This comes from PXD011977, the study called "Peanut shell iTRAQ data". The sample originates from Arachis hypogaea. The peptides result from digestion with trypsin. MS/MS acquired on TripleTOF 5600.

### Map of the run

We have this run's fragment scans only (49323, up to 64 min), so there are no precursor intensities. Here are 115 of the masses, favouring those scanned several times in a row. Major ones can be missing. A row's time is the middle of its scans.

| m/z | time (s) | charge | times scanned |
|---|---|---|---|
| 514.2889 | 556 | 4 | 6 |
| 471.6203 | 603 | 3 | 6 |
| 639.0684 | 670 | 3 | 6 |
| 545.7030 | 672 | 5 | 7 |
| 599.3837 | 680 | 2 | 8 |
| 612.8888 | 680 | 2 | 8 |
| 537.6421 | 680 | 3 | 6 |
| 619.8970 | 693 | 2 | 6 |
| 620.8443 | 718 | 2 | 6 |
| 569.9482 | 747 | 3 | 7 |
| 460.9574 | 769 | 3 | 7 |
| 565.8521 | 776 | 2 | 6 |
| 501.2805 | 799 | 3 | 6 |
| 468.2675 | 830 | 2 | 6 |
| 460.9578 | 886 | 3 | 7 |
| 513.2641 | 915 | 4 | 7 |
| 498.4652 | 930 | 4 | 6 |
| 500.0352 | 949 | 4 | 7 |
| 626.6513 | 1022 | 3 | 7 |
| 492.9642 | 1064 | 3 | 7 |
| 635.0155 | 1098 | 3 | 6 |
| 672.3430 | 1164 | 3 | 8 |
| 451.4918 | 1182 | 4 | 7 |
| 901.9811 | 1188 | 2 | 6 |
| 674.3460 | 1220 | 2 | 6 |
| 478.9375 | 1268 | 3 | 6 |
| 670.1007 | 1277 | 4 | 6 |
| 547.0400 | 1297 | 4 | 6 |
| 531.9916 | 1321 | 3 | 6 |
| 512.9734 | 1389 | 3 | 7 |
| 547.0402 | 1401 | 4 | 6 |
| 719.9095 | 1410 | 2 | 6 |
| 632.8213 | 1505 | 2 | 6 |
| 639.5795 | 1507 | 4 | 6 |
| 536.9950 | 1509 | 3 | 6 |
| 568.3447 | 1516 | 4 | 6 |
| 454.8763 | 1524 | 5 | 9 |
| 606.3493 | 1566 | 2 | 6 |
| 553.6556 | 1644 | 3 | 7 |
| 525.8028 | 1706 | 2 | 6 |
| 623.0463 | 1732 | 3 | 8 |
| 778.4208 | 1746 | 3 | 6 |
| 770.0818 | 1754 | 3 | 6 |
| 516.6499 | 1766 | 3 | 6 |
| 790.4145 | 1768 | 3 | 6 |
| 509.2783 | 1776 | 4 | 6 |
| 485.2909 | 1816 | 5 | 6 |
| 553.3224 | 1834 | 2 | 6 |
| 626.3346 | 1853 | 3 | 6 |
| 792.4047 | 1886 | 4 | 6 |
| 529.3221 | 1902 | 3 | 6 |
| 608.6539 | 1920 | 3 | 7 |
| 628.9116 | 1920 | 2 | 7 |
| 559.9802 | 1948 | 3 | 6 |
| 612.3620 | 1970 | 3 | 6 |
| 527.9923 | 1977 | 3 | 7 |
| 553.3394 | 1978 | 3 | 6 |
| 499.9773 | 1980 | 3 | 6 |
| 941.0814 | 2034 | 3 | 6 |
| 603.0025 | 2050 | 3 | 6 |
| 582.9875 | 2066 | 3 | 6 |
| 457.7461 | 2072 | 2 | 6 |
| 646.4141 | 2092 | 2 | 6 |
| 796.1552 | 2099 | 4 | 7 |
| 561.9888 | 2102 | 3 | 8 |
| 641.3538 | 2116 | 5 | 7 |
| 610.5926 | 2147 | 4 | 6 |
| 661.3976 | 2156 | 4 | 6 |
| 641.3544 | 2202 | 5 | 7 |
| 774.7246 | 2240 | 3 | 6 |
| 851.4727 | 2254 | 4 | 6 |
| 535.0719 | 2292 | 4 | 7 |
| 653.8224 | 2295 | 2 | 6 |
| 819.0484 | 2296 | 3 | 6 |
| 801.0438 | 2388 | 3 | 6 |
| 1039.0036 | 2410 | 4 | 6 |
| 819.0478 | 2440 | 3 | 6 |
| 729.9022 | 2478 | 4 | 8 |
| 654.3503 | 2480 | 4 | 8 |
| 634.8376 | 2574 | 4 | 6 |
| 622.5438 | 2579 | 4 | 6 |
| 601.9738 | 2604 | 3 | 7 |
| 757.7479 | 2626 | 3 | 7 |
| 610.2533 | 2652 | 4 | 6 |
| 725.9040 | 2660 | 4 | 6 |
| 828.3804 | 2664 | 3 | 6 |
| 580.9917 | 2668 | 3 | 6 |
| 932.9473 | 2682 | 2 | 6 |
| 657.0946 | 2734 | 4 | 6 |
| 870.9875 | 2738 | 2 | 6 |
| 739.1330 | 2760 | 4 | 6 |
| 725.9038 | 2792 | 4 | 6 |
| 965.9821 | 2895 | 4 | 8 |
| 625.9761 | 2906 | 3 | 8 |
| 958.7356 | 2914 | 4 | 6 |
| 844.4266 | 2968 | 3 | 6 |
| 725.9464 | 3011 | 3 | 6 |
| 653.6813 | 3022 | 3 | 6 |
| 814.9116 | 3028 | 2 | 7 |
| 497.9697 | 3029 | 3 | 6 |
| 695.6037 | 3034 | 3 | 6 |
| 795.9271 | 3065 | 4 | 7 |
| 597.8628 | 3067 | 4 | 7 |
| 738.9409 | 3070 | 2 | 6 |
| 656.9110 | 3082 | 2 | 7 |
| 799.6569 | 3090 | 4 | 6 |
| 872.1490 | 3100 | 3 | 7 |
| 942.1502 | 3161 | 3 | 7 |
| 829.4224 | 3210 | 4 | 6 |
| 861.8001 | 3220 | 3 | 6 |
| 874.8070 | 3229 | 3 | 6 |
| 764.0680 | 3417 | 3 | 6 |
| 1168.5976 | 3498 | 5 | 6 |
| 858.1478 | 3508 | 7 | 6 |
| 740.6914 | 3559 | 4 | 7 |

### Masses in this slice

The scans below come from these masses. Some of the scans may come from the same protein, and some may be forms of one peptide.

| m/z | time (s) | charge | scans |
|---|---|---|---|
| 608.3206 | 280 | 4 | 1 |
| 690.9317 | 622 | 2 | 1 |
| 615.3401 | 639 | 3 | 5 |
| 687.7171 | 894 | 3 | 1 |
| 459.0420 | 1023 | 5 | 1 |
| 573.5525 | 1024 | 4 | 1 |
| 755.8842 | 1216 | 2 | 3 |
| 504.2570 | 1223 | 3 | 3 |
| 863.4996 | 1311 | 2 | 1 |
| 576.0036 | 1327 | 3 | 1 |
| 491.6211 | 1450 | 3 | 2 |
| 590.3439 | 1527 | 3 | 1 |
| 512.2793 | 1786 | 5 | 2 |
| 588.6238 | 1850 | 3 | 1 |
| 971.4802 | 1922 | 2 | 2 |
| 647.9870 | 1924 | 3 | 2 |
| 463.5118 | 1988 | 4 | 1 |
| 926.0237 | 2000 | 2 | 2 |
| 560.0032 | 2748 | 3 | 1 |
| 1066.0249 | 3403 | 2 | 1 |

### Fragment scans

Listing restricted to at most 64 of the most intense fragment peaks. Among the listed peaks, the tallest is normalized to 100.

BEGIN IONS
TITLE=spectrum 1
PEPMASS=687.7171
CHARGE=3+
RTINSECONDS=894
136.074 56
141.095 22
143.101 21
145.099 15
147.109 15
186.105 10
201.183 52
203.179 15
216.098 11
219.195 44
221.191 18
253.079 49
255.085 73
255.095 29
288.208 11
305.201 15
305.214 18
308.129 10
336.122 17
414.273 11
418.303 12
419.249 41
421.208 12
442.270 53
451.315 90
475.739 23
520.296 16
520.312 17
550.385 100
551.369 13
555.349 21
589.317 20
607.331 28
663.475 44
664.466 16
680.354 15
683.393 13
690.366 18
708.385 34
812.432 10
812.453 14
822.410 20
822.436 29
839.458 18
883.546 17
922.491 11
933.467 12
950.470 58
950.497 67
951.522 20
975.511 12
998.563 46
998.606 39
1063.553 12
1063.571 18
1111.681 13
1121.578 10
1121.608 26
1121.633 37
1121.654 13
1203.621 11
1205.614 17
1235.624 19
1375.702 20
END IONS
Hits:
1. [iTRAQ8plex]-NTSTNQIN[Deamidated]GYIVK[iTRAQ8plex] - high
Ions assigned: 451.315 y1, 550.385 y2, 663.475 y3, 883.546 y5, 998.563 y6, 1111.681 y7, 419.249 b1, 520.296 b2, 607.331 b3, 708.385 b4, 822.436 b5, 950.497 b6, 1063.571 b7, 1235.624 b9, 589.317 b3-H2O, 690.366 b4-H2O, 933.467 b6-NH3, 922.491 a6, 336.122 N[Deamidated]GY internal, 136.074 imm Y, 305.214 tag ion

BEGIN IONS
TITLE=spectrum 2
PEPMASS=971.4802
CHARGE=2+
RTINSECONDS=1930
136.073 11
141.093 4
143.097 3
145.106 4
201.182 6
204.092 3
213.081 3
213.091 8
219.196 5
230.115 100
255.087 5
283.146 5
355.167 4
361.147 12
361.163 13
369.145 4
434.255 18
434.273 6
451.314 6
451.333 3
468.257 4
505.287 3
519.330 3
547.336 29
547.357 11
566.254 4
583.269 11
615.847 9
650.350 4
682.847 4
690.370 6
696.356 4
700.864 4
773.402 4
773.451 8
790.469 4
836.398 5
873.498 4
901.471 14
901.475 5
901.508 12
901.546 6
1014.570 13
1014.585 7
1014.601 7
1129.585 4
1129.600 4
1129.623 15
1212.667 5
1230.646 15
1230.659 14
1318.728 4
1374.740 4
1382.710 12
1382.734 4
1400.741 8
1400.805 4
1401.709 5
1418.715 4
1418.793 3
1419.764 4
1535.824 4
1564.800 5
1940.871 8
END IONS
Hits:
1. [iTRAQ8plex]-ELPEQIDTSTYMPN - high
Ions assigned: 230.115 y2, 434.255 b1, 547.336 b2, 901.508 b5, 1014.585 b6, 1129.600 b7, 1230.646 b8, 1418.715 b10, 213.091 y2-NH3, 1400.741 b10-H2O, 1401.709 b10-NH3, 1564.800 b11-NH3, 873.498 a5, 583.269 PEQID internal, 136.073 imm Y

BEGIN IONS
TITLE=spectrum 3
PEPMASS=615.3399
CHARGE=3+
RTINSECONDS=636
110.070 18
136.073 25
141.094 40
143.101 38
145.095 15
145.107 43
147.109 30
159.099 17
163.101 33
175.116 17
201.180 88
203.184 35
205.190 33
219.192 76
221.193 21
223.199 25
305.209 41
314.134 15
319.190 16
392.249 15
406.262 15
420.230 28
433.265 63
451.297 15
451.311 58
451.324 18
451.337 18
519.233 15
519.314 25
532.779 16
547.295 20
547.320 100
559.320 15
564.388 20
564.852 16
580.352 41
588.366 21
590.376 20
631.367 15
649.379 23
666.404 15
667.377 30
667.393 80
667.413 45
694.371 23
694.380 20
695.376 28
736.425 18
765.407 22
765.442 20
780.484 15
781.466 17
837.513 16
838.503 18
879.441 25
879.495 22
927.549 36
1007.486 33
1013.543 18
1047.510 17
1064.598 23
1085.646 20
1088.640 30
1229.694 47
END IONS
Hits:
1. [iTRAQ8plex]-QNFANQGLSEK[iTRAQ8plex] - high
Ions assigned: 451.324 y1, 580.352 y2, 667.393 y3, 780.484 y4, 837.513 y5, 433.265 b1, 547.320 b2, 694.380 b3, 765.407 b4, 649.379 y3-H2O, 1047.510 b7-NH3, 519.314 a2

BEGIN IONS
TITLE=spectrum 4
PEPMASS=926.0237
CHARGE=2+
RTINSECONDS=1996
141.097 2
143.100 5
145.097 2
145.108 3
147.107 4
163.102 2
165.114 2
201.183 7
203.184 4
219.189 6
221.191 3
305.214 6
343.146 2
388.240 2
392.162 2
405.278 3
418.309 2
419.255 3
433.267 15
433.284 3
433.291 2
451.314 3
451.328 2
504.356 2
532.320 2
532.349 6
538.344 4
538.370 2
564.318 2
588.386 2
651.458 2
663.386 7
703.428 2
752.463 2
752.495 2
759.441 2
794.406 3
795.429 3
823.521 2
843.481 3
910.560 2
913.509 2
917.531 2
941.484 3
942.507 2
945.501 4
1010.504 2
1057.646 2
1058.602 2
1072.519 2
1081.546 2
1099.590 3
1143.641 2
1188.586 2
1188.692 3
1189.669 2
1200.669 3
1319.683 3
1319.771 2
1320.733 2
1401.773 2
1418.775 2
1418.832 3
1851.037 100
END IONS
Hits:
1. [iTRAQ8plex]-QVMMFSATLSK[iTRAQ8plex] - high
Ions assigned: 451.314 y1, 538.344 y2, 752.495 y4, 823.521 y5, 910.560 y6, 1319.683 y9, 1418.775 y10, 433.267 b1, 532.349 b2, 663.386 b3, 794.406 b4, 941.484 b5, 1010.504 b6-H2O, 1081.546 b7-H2O, 405.278 a1, 1851.037 precursor, 305.214 tag ion

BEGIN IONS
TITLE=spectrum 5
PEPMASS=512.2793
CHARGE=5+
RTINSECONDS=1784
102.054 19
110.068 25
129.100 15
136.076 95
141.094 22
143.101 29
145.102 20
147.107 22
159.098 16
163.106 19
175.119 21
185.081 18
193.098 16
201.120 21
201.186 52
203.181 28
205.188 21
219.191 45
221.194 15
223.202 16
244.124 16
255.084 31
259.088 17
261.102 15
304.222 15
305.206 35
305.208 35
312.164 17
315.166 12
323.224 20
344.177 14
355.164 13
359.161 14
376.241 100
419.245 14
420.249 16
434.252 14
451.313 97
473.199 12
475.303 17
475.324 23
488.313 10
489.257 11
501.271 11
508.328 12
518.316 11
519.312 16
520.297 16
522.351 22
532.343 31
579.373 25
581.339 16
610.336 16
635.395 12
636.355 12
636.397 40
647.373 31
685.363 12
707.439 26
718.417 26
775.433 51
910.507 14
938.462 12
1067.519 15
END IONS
Hits:
1. [iTRAQ8plex]-AVGN[Deamidated]AGYEVGADVSGVVAGGAK[iTRAQ8plex] - high
Ions assigned: 451.313 y1, 522.351 y2, 579.373 y3, 636.397 y4, 707.439 y5, 475.324 b2, 532.343 b3, 647.373 b4, 718.417 b5, 775.433 b6, 1067.519 b8, 136.076 imm Y

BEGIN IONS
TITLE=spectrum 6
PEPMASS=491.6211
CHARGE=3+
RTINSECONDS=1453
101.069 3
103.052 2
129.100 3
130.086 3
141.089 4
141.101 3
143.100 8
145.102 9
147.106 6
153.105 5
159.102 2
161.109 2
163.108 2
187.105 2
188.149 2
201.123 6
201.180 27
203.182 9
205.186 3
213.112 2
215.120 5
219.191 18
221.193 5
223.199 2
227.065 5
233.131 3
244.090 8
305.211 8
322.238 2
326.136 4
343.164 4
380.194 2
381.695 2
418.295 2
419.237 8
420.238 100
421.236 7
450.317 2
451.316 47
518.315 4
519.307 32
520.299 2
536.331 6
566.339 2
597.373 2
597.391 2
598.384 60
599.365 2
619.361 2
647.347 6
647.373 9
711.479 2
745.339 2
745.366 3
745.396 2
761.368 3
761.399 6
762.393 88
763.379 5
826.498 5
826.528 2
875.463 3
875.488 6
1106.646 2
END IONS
Hits:
1. [iTRAQ8plex]-DVQDIFK[iTRAQ8plex] - high
Ions assigned: 451.316 y1, 598.384 y2, 711.479 y3, 826.498 y4, 420.238 b1, 519.307 b2, 647.373 b3, 762.393 b4, 875.488 b5, 518.315 y6-H2O(2+), 745.366 b4-NH3, 619.361 a3, 244.090 QD internal, 101.069 imm Q, 305.211 tag ion

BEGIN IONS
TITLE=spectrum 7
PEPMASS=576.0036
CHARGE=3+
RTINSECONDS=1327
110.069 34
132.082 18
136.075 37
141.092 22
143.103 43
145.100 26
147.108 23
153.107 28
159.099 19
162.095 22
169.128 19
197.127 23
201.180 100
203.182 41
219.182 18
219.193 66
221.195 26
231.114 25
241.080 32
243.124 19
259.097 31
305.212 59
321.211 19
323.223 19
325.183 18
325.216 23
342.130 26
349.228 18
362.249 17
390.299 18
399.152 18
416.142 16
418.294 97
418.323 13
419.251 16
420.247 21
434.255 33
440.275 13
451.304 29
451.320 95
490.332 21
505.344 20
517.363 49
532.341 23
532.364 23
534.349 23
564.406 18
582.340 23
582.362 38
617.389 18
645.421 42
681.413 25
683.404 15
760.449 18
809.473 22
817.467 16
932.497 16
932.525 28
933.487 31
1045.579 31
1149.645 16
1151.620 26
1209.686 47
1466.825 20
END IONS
Hits:
1. [iTRAQ8plex]-IVQN[Deamidated]GDIVMK[iTRAQ8plex] - high
Ions assigned: 451.320 y1, 582.362 y2, 418.294 b1, 517.363 b2, 645.421 b3, 760.449 b4, 817.467 b5, 932.497 b6, 1045.579 b7, 390.299 a1, 416.142 QN[Deamidated]GD internal, 305.212 tag ion

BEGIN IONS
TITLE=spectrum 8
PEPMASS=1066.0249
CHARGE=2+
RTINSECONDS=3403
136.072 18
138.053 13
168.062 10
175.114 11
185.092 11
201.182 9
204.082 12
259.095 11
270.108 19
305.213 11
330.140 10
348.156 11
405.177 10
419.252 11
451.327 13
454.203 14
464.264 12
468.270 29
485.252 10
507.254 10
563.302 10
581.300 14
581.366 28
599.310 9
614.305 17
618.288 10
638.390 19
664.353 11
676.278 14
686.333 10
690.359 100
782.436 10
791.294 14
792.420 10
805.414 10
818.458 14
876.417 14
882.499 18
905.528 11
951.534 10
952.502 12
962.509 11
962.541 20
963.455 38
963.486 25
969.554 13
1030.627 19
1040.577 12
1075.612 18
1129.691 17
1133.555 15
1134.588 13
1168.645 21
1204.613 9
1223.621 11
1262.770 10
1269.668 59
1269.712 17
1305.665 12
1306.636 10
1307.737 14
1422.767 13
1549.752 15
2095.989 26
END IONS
Hits:
1. [iTRAQ8plex]-YGWDTAGLSADPEAFAR - high
Ions assigned: 464.264 y4, 690.359 y6, 876.417 y8, 963.455 y9, 1133.555 y11, 1204.613 y12, 1305.665 y13, 468.270 b1, 348.156 EAF internal, 305.213 tag ion

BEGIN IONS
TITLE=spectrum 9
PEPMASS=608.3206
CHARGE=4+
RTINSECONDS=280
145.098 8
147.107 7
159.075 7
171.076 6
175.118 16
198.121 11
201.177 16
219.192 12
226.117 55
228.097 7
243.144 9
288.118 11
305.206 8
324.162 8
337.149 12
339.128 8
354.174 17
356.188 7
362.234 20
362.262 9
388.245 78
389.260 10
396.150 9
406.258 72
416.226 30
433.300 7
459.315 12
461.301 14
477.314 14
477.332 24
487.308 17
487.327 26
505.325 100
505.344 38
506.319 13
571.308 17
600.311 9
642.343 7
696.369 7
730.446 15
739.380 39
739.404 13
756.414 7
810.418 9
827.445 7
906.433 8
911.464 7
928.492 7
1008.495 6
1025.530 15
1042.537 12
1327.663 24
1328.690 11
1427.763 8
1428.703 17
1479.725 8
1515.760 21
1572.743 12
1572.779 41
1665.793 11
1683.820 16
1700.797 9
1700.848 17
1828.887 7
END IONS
Hits:
1. [iTRAQ8plex]-TVPQQGSTGEVNTAPSRPSGR - high
Ions assigned: 175.118 y1, 416.226 y4, 756.414 y7, 827.445 y8, 928.492 y9, 1042.537 y10, 571.308 y11(2+), 1327.663 y13, 1428.703 y14, 1515.760 y15, 1572.779 y16, 1700.848 y17, 1828.887 y18, 406.258 b1, 505.325 b2, 730.446 b4, 642.343 y6-NH3, 739.380 y7-NH3, 810.418 y8-NH3, 911.464 y9-NH3, 1025.530 y10-NH3, 1683.820 y17-NH3, 906.433 y18-NH3(2+), 487.327 b2-H2O, 477.332 a2, 159.075 TG internal, 226.117 PQ internal, 288.118 TGE internal, 354.174 PQQ internal

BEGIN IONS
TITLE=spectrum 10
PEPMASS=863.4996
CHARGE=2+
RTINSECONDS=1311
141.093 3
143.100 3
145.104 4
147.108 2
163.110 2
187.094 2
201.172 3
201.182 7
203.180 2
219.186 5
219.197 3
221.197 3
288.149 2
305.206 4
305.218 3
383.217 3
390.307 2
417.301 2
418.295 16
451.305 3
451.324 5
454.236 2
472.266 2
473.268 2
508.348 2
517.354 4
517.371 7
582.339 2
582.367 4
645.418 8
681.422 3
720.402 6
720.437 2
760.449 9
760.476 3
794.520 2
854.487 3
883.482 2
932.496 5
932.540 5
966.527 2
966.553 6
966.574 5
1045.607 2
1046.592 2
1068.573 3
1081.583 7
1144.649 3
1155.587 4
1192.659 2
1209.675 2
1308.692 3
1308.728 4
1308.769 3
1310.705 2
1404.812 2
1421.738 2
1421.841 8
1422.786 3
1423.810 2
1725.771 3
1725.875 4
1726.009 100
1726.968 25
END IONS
The same neutral mass as scan 7, at another charge and at about the same time. Recurring here: that scan's b1, b2, b3, b4, b6, y1 and y2.
Hits:
1. [iTRAQ8plex]-IVQN[Deamidated]GDIVMK[iTRAQ8plex] - high
Ions assigned: 451.324 y1, 582.367 y2, 681.422 y3, 794.520 y4, 966.553 y6, 1081.583 y7, 1308.728 y9, 418.295 b1, 517.371 b2, 645.418 b3, 760.449 b4, 932.496 b6, 1144.649 b8, 390.307 a1, 854.487 precursor-H2O(2+), 1726.009 precursor

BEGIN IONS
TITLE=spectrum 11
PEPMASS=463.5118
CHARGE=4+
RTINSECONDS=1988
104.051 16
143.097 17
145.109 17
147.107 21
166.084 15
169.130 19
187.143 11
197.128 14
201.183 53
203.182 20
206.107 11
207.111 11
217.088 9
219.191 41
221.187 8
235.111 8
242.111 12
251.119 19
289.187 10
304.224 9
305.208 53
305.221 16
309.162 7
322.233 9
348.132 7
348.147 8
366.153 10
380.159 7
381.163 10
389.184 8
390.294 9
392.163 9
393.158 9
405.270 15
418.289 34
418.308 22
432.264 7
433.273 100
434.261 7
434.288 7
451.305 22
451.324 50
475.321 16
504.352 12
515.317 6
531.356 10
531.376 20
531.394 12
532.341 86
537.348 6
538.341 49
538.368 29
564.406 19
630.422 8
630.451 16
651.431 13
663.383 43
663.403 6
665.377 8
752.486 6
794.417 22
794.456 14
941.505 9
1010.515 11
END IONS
The same neutral mass as scan 4, at another charge and at about the same time. Shared peaks include scan 4's b1, b2, b3, b4, b5, y1, y2 and y4.
Hits:
1. [iTRAQ8plex]-QVMMFSATLSK[iTRAQ8plex] - high
Ions assigned: 451.324 y1, 538.341 y2, 651.431 y3, 752.486 y4, 433.273 b1, 532.341 b2, 663.383 b3, 794.417 b4, 941.505 b5, 434.288 y1-NH3, 515.317 b2-NH3, 1010.515 b6-H2O, 405.270 a1, 504.352 a2, 366.153 MFS internal, 104.051 imm M

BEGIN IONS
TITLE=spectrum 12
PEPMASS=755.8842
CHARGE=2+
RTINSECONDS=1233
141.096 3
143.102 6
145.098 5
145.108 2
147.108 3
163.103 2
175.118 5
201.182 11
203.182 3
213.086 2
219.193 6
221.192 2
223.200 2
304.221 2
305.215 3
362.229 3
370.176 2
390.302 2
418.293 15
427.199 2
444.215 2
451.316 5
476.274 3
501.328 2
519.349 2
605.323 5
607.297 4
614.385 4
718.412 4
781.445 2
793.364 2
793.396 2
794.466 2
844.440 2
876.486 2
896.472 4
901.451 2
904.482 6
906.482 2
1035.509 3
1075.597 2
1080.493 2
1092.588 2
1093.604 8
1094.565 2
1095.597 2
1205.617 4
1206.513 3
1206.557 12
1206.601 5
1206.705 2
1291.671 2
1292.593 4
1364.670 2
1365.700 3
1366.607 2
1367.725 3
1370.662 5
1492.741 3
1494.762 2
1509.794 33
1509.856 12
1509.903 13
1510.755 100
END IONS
Hits:
1. [iTRAQ8plex]-GNELWYGPDR - medium
Ions assigned: 175.118 y1, 444.215 y4, 793.364 y6, 1035.509 y8, 362.229 b1, 476.274 b2, 605.323 b3, 718.412 b4, 904.482 b5, 370.176 y3-NH3, 427.199 y4-NH3, 876.486 a5, 1510.755 precursor

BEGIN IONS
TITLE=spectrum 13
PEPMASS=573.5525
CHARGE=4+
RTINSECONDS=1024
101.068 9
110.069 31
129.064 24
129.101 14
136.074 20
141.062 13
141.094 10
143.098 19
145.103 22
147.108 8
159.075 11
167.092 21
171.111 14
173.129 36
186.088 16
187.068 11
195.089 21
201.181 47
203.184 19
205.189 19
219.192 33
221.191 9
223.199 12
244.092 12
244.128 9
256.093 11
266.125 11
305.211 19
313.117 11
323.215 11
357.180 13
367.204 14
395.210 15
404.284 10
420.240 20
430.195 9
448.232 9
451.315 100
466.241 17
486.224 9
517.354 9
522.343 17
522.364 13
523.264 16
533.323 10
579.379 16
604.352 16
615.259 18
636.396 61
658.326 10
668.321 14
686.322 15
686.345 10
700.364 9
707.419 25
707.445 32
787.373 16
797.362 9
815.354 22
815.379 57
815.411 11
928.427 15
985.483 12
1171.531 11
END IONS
Hits:
1. TVGHAGYELGADASGVVAGGAK[iTRAQ8plex] - high
Ions assigned: 451.315 y1, 522.364 y2, 579.379 y3, 636.396 y4, 707.445 y5, 395.210 b4, 466.241 b5, 523.264 b6, 686.322 b7, 815.379 b8, 985.483 b10, 1171.531 b12, 448.232 b5-H2O, 668.321 b7-H2O, 797.362 b8-H2O, 173.129 a2, 787.373 a8, 167.092 GH-CO internal, 186.088 AGG internal, 195.089 GH internal, 244.092 GAD internal, 244.128 SGV internal, 266.125 GHA internal, 357.180 LGAD internal, 110.069 imm H, 136.074 imm Y

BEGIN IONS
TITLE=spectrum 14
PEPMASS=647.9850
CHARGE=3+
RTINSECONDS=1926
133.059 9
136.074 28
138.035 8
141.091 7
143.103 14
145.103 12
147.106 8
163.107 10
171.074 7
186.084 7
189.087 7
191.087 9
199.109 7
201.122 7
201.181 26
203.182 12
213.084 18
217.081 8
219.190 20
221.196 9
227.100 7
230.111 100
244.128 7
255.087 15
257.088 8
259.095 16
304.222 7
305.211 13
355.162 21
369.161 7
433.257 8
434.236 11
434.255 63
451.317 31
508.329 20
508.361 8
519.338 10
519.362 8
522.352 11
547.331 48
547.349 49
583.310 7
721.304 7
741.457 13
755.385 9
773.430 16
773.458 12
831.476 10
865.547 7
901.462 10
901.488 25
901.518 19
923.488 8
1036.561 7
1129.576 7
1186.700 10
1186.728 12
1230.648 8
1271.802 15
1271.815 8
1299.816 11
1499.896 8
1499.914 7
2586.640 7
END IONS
The same neutral mass as scan 2, at another charge and at about the same time. Recurring here: scan 2's b1, b2, b5, b7, b8 and y2.
Hits:
1. [iTRAQ8plex]-ELPEQIDTSTYMPN - high
Ions assigned: 133.059 y1, 230.111 y2, 434.255 b1, 547.331 b2, 773.430 b4, 901.488 b5, 1129.576 b7, 1230.648 b8, 213.084 y2-NH3, 519.338 a2, 136.074 imm Y, 305.211 tag ion

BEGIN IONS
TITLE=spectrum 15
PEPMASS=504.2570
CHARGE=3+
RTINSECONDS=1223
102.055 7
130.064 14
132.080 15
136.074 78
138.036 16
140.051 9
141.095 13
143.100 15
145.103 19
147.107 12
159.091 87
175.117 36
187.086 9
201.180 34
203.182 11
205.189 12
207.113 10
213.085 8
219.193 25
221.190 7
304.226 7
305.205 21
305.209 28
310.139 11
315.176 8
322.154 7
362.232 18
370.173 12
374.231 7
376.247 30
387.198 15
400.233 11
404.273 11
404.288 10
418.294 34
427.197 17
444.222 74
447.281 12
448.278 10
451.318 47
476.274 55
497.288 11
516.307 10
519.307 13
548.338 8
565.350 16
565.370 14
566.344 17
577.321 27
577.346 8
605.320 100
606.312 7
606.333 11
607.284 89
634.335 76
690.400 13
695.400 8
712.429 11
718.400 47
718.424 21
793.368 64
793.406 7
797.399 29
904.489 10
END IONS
Hits:
1. [iTRAQ8plex]-GNELWYGPDR - high
Ions assigned: 175.117 y1, 387.198 y3, 444.222 y4, 607.284 y5, 793.368 y6, 362.232 b1, 476.274 b2, 605.320 b3, 718.400 b4, 904.489 b5, 370.173 y3-NH3, 427.197 y4-NH3, 448.278 a2, 577.321 a3, 213.085 PD internal, 102.055 imm E, 136.074 imm Y, 159.091 imm W

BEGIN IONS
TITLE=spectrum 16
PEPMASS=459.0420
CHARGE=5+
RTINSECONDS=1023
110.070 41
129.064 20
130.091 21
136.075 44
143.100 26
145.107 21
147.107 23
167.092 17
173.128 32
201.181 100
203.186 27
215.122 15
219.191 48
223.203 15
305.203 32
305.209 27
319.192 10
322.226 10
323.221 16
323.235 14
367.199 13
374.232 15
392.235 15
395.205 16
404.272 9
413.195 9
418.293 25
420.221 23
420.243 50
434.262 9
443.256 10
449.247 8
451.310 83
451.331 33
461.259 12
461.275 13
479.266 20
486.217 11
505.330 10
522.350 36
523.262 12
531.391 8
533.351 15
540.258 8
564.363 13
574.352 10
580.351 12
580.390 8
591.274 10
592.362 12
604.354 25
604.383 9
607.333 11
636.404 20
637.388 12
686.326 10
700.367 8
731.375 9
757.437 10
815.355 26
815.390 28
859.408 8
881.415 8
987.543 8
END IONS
Same neutral mass as scan 13, in a different charge state and at about the same time. The peaks in common include scan 13's b4, b6, b7, y1 and y4.
Hits:
1. TVGHAGYELGADASGVVAGGAK[iTRAQ8plex] - fairly high
Ions assigned: 451.310 y1, 522.350 y2, 636.404 y4, 395.205 b4, 523.262 b6, 686.326 b7, 815.355 b8, 505.330 y2-NH3, 173.128 a2, 110.070 imm H, 136.075 imm Y

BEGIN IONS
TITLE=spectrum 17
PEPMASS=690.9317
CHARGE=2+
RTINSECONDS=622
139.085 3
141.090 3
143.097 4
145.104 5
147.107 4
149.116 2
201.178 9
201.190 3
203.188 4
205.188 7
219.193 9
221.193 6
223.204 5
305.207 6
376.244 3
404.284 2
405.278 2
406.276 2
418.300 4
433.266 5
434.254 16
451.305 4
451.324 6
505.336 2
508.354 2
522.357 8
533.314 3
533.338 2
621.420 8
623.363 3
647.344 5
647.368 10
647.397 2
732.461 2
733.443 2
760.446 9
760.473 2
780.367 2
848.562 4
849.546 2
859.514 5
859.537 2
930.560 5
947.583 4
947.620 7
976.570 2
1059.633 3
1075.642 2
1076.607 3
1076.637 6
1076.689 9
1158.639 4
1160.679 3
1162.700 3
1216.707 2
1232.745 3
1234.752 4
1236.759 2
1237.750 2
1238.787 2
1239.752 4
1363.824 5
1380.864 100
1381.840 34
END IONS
Hits:
1. [iTRAQ8plex]-EVNIVAK[iTRAQ8plex] - high
Ions assigned: 451.324 y1, 522.357 y2, 621.420 y3, 848.562 y5, 947.620 y6, 434.254 b1, 533.314 b2, 647.368 b3, 760.446 b4, 859.514 b5, 930.560 b6, 505.336 a2, 732.461 a4, 1380.864 precursor

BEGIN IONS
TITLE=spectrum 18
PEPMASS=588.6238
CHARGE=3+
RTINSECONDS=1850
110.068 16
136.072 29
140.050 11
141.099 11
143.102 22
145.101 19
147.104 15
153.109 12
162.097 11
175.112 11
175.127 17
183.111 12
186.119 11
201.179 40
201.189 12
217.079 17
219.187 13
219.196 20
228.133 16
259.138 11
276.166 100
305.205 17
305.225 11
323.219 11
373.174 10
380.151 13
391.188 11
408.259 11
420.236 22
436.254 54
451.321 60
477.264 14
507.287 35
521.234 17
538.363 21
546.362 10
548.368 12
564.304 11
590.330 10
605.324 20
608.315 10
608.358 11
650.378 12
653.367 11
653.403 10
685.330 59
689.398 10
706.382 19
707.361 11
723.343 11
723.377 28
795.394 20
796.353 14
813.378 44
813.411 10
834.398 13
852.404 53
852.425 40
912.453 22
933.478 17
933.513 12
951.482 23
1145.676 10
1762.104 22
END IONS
Hits:
1. [iTRAQ8plex]-MATN[Deamidated]EVQFFDTR - high
Ions assigned: 276.166 y2, 391.188 y3, 685.330 y5, 813.378 y6, 912.453 y7, 436.254 b1, 507.287 b2, 723.377 b4, 852.404 b5, 951.482 b6, 259.138 y2-NH3, 521.234 y4-NH3, 796.353 y6-NH3, 590.330 b3-H2O, 834.398 b5-H2O, 933.478 b6-H2O, 408.259 a1, 217.079 TN[Deamidated] internal, 228.133 VQ internal

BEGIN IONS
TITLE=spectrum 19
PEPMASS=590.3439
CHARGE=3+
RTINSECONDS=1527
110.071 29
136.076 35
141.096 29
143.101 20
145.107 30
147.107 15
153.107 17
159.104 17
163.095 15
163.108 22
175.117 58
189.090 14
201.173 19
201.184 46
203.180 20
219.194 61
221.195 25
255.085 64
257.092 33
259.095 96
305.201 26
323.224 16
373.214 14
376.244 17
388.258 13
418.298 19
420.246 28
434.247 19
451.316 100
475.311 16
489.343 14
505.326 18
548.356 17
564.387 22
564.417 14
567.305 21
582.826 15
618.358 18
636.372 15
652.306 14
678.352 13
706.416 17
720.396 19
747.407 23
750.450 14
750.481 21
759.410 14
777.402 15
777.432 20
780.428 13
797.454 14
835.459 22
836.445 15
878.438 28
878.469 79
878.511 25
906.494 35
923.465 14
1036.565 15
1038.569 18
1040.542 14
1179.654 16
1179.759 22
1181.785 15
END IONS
Hits:
1. [iTRAQ8plex]-LGSSGEAIADLK[iTRAQ8plex] - fairly high
Ions assigned: 451.316 y1, 564.417 y2, 750.481 y4, 418.298 b1, 475.311 b2, 706.416 b5, 835.459 b6, 906.494 b7

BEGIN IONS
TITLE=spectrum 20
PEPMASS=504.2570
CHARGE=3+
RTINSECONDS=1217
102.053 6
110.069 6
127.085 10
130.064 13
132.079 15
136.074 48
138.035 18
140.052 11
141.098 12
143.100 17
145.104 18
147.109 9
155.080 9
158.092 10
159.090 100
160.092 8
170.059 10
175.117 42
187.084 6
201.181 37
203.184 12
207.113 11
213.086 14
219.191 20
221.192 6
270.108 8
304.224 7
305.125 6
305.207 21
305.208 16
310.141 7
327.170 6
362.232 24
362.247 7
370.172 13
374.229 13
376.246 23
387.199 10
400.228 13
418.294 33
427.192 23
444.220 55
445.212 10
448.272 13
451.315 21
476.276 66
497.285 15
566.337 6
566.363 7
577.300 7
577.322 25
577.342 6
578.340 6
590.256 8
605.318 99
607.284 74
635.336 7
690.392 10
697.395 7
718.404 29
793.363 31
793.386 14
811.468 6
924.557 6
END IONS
The same precursor as scan 15 and at about the same time. Shared peaks include scan 15's b2, b3, b4, y1, y3, y4, y5 and y6.
Hits:
1. [iTRAQ8plex]-GNELWYGPDR - high
Ions assigned: 175.117 y1, 387.199 y3, 444.220 y4, 607.284 y5, 793.363 y6, 362.232 b1, 476.276 b2, 605.318 b3, 718.404 b4, 158.092 y1-NH3, 370.172 y3-NH3, 427.192 y4-NH3, 590.256 y5-NH3, 445.212 y7-NH3(2+), 577.322 a3, 155.080 GP internal, 213.086 PD internal, 270.108 GPD internal, 136.074 imm Y, 159.090 imm W

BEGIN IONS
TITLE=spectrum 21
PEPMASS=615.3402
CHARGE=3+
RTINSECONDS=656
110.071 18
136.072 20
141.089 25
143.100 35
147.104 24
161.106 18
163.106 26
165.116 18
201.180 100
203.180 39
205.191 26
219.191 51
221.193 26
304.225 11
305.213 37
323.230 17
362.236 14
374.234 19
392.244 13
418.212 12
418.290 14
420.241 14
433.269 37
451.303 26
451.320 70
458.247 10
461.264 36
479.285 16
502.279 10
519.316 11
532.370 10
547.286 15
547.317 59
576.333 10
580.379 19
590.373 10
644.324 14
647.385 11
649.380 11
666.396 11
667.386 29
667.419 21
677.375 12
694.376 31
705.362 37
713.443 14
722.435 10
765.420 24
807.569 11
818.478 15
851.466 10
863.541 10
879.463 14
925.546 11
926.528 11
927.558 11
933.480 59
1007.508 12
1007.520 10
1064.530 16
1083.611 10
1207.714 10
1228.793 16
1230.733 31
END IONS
Same precursor as scan 3 and at about the same time. Shared peaks include scan 3's b1, b2, b3, b4, y1 and y3.
Hits:
1. [iTRAQ8plex]-QNFANQGLSEK[iTRAQ8plex] - high
Ions assigned: 451.320 y1, 667.386 y3, 433.269 b1, 547.317 b2, 694.376 b3, 765.420 b4, 879.463 b5, 1007.520 b6, 1064.530 b7, 649.380 y3-H2O, 519.316 a2, 666.396 a3, 851.466 a5, 305.213 tag ion

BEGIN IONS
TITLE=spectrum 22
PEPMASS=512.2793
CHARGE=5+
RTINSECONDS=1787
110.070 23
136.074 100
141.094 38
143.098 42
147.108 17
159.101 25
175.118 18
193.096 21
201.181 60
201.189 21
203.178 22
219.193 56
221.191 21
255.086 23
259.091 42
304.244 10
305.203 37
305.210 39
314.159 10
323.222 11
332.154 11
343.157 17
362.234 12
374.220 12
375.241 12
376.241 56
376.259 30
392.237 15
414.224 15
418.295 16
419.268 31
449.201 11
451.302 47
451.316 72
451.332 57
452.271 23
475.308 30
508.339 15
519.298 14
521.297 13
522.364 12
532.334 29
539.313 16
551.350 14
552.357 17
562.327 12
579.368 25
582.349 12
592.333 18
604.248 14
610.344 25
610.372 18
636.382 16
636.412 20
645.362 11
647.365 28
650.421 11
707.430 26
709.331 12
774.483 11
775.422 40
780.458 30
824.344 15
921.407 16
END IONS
Same precursor as scan 5 and at about the same time. The peaks in common include scan 5's b3, b4, b6, y1, y3 and y5.
Hits:
1. [iTRAQ8plex]-AVGN[Deamidated]AGYEVGADVSGVVAGGAK[iTRAQ8plex] - fairly high
Ions assigned: 451.316 y1, 579.368 y3, 707.430 y5, 532.334 b3, 647.365 b4, 775.422 b6, 343.157 VGN[Deamidated]A internal, 449.201 GYEV internal, 136.074 imm Y, 305.210 tag ion

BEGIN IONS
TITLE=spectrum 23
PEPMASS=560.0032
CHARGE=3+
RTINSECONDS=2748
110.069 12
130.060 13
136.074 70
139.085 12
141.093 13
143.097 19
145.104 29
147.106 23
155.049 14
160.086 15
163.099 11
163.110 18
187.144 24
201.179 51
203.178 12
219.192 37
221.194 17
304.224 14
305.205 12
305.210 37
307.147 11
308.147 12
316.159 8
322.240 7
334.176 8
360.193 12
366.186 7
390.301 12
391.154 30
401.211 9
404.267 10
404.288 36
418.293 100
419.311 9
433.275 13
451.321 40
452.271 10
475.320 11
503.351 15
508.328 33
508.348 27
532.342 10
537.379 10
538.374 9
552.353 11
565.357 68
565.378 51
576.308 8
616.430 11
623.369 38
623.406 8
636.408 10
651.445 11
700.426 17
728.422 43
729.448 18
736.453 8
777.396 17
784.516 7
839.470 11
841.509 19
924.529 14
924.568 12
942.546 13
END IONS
Hits:
1. [iTRAQ8plex]-LFYLTIDGK[iTRAQ8plex] - high
Ions assigned: 451.321 y1, 508.348 y2, 623.369 y3, 736.453 y4, 418.293 b1, 565.357 b2, 728.422 b3, 841.509 b4, 942.546 b5, 924.568 b5-H2O, 390.301 a1, 537.379 a2, 700.426 a3, 136.074 imm Y, 305.210 tag ion

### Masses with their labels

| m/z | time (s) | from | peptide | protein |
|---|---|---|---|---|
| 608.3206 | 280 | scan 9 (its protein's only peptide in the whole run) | [iTRAQ8plex]-TVPQQGSTGEVNTAPSRPSGR | Uncharacterized protein (A0A445EU15) (rests on one peptide) |
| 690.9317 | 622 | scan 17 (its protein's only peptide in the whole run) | [iTRAQ8plex]-EVNIVAK[iTRAQ8plex] | UspA domain-containing protein (A0A445DFY6) (rests on one peptide) |
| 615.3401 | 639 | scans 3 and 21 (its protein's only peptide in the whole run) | [iTRAQ8plex]-QNFANQGLSEK[iTRAQ8plex] | Peroxidase (A0A444YDQ8) (rests on one peptide) |
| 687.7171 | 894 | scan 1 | [iTRAQ8plex]-NTSTNQIN[Deamidated]GYIVK[iTRAQ8plex] | Acyl-coenzyme A oxidase 4, peroxisomal (A0A445AKC8) |
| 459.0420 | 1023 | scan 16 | TVGHAGYELGADASGVVAGGAK[iTRAQ8plex] | Uncharacterized protein (A0A6B9VBK0) |
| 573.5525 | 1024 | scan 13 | TVGHAGYELGADASGVVAGGAK[iTRAQ8plex] | Uncharacterized protein (A0A6B9VBK0) |
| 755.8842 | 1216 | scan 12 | [iTRAQ8plex]-GNELWYGPDR (uncertain) | Chlorophyll a-b binding protein, chloroplastic (A0A445DZ22), if the peptide is right |
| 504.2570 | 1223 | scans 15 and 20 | [iTRAQ8plex]-GNELWYGPDR | Chlorophyll a-b binding protein, chloroplastic (A0A445DZ22) |
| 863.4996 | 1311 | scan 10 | [iTRAQ8plex]-IVQN[Deamidated]GDIVMK[iTRAQ8plex] | Acyl-coenzyme A oxidase 4, peroxisomal (A0A445AKC8) |
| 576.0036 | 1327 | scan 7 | [iTRAQ8plex]-IVQN[Deamidated]GDIVMK[iTRAQ8plex] | Acyl-coenzyme A oxidase 4, peroxisomal (A0A445AKC8) |
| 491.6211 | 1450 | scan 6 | [iTRAQ8plex]-DVQDIFK[iTRAQ8plex] | a variant or close relative of RNA helicase (A0A6B9V4W0) |
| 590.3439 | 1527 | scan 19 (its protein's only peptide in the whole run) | [iTRAQ8plex]-LGSSGEAIADLK[iTRAQ8plex] | histidine--tRNA ligase (A0A444YNQ3) (rests on one peptide) |
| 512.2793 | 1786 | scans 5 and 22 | [iTRAQ8plex]-AVGN[Deamidated]AGYEVGADVSGVVAGGAK[iTRAQ8plex] | Uncharacterized protein (A0A6B9VBK0) |
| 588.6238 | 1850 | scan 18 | [iTRAQ8plex]-MATN[Deamidated]EVQFFDTR | Eukaryotic translation initiation factor 2A (A0A444X2Q7) |
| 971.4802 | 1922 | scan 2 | [iTRAQ8plex]-ELPEQIDTSTYMPN | RNA helicase (A0A6B9V4W0) |
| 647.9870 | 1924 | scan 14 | [iTRAQ8plex]-ELPEQIDTSTYMPN | RNA helicase (A0A6B9V4W0) |
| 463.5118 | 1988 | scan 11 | [iTRAQ8plex]-QVMMFSATLSK[iTRAQ8plex] | RNA helicase (A0A6B9V4W0) |
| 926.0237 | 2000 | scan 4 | [iTRAQ8plex]-QVMMFSATLSK[iTRAQ8plex] | RNA helicase (A0A6B9V4W0) |
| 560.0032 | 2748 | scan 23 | [iTRAQ8plex]-LFYLTIDGK[iTRAQ8plex] | Eukaryotic translation initiation factor 2A (A0A444X2Q7) |
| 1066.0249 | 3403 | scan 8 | [iTRAQ8plex]-YGWDTAGLSADPEAFAR | Chlorophyll a-b binding protein, chloroplastic (A0A445DZ22) |

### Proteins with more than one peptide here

- Scans 1, 7 and 10: 2 peptides of Acyl-coenzyme A oxidase 4, peroxisomal (Ahy_B02g061219, A0A445AKC8). These scans cover residues 221-233 and 252-261 of its 493 residues.
- Scans 2, 4, 6, 11 and 14: 3 peptides of RNA helicase (DS421_19g637290, A0A6B9V4W0) or of its close relatives.
- Scans 5, 13, 16 and 22: 2 peptides of Uncharacterized protein (DS421_19g665770, A0A6B9VBK0). These scans cover residues 44-87 of its 155 residues.
- Scans 8, 15 and 20: 2 peptides of Chlorophyll a-b binding protein, chloroplastic (Ahy_A03g014844, A0A445DZ22). These scans cover residues 47-56 and 79-95 of its 269 residues. Scan 12 may belong here too.
- Scans 18 and 23: 2 peptides of Eukaryotic translation initiation factor 2A (Ahy_B10g102878, A0A444X2Q7). These scans cover residues 162-173 and 272-280 of its 556 residues.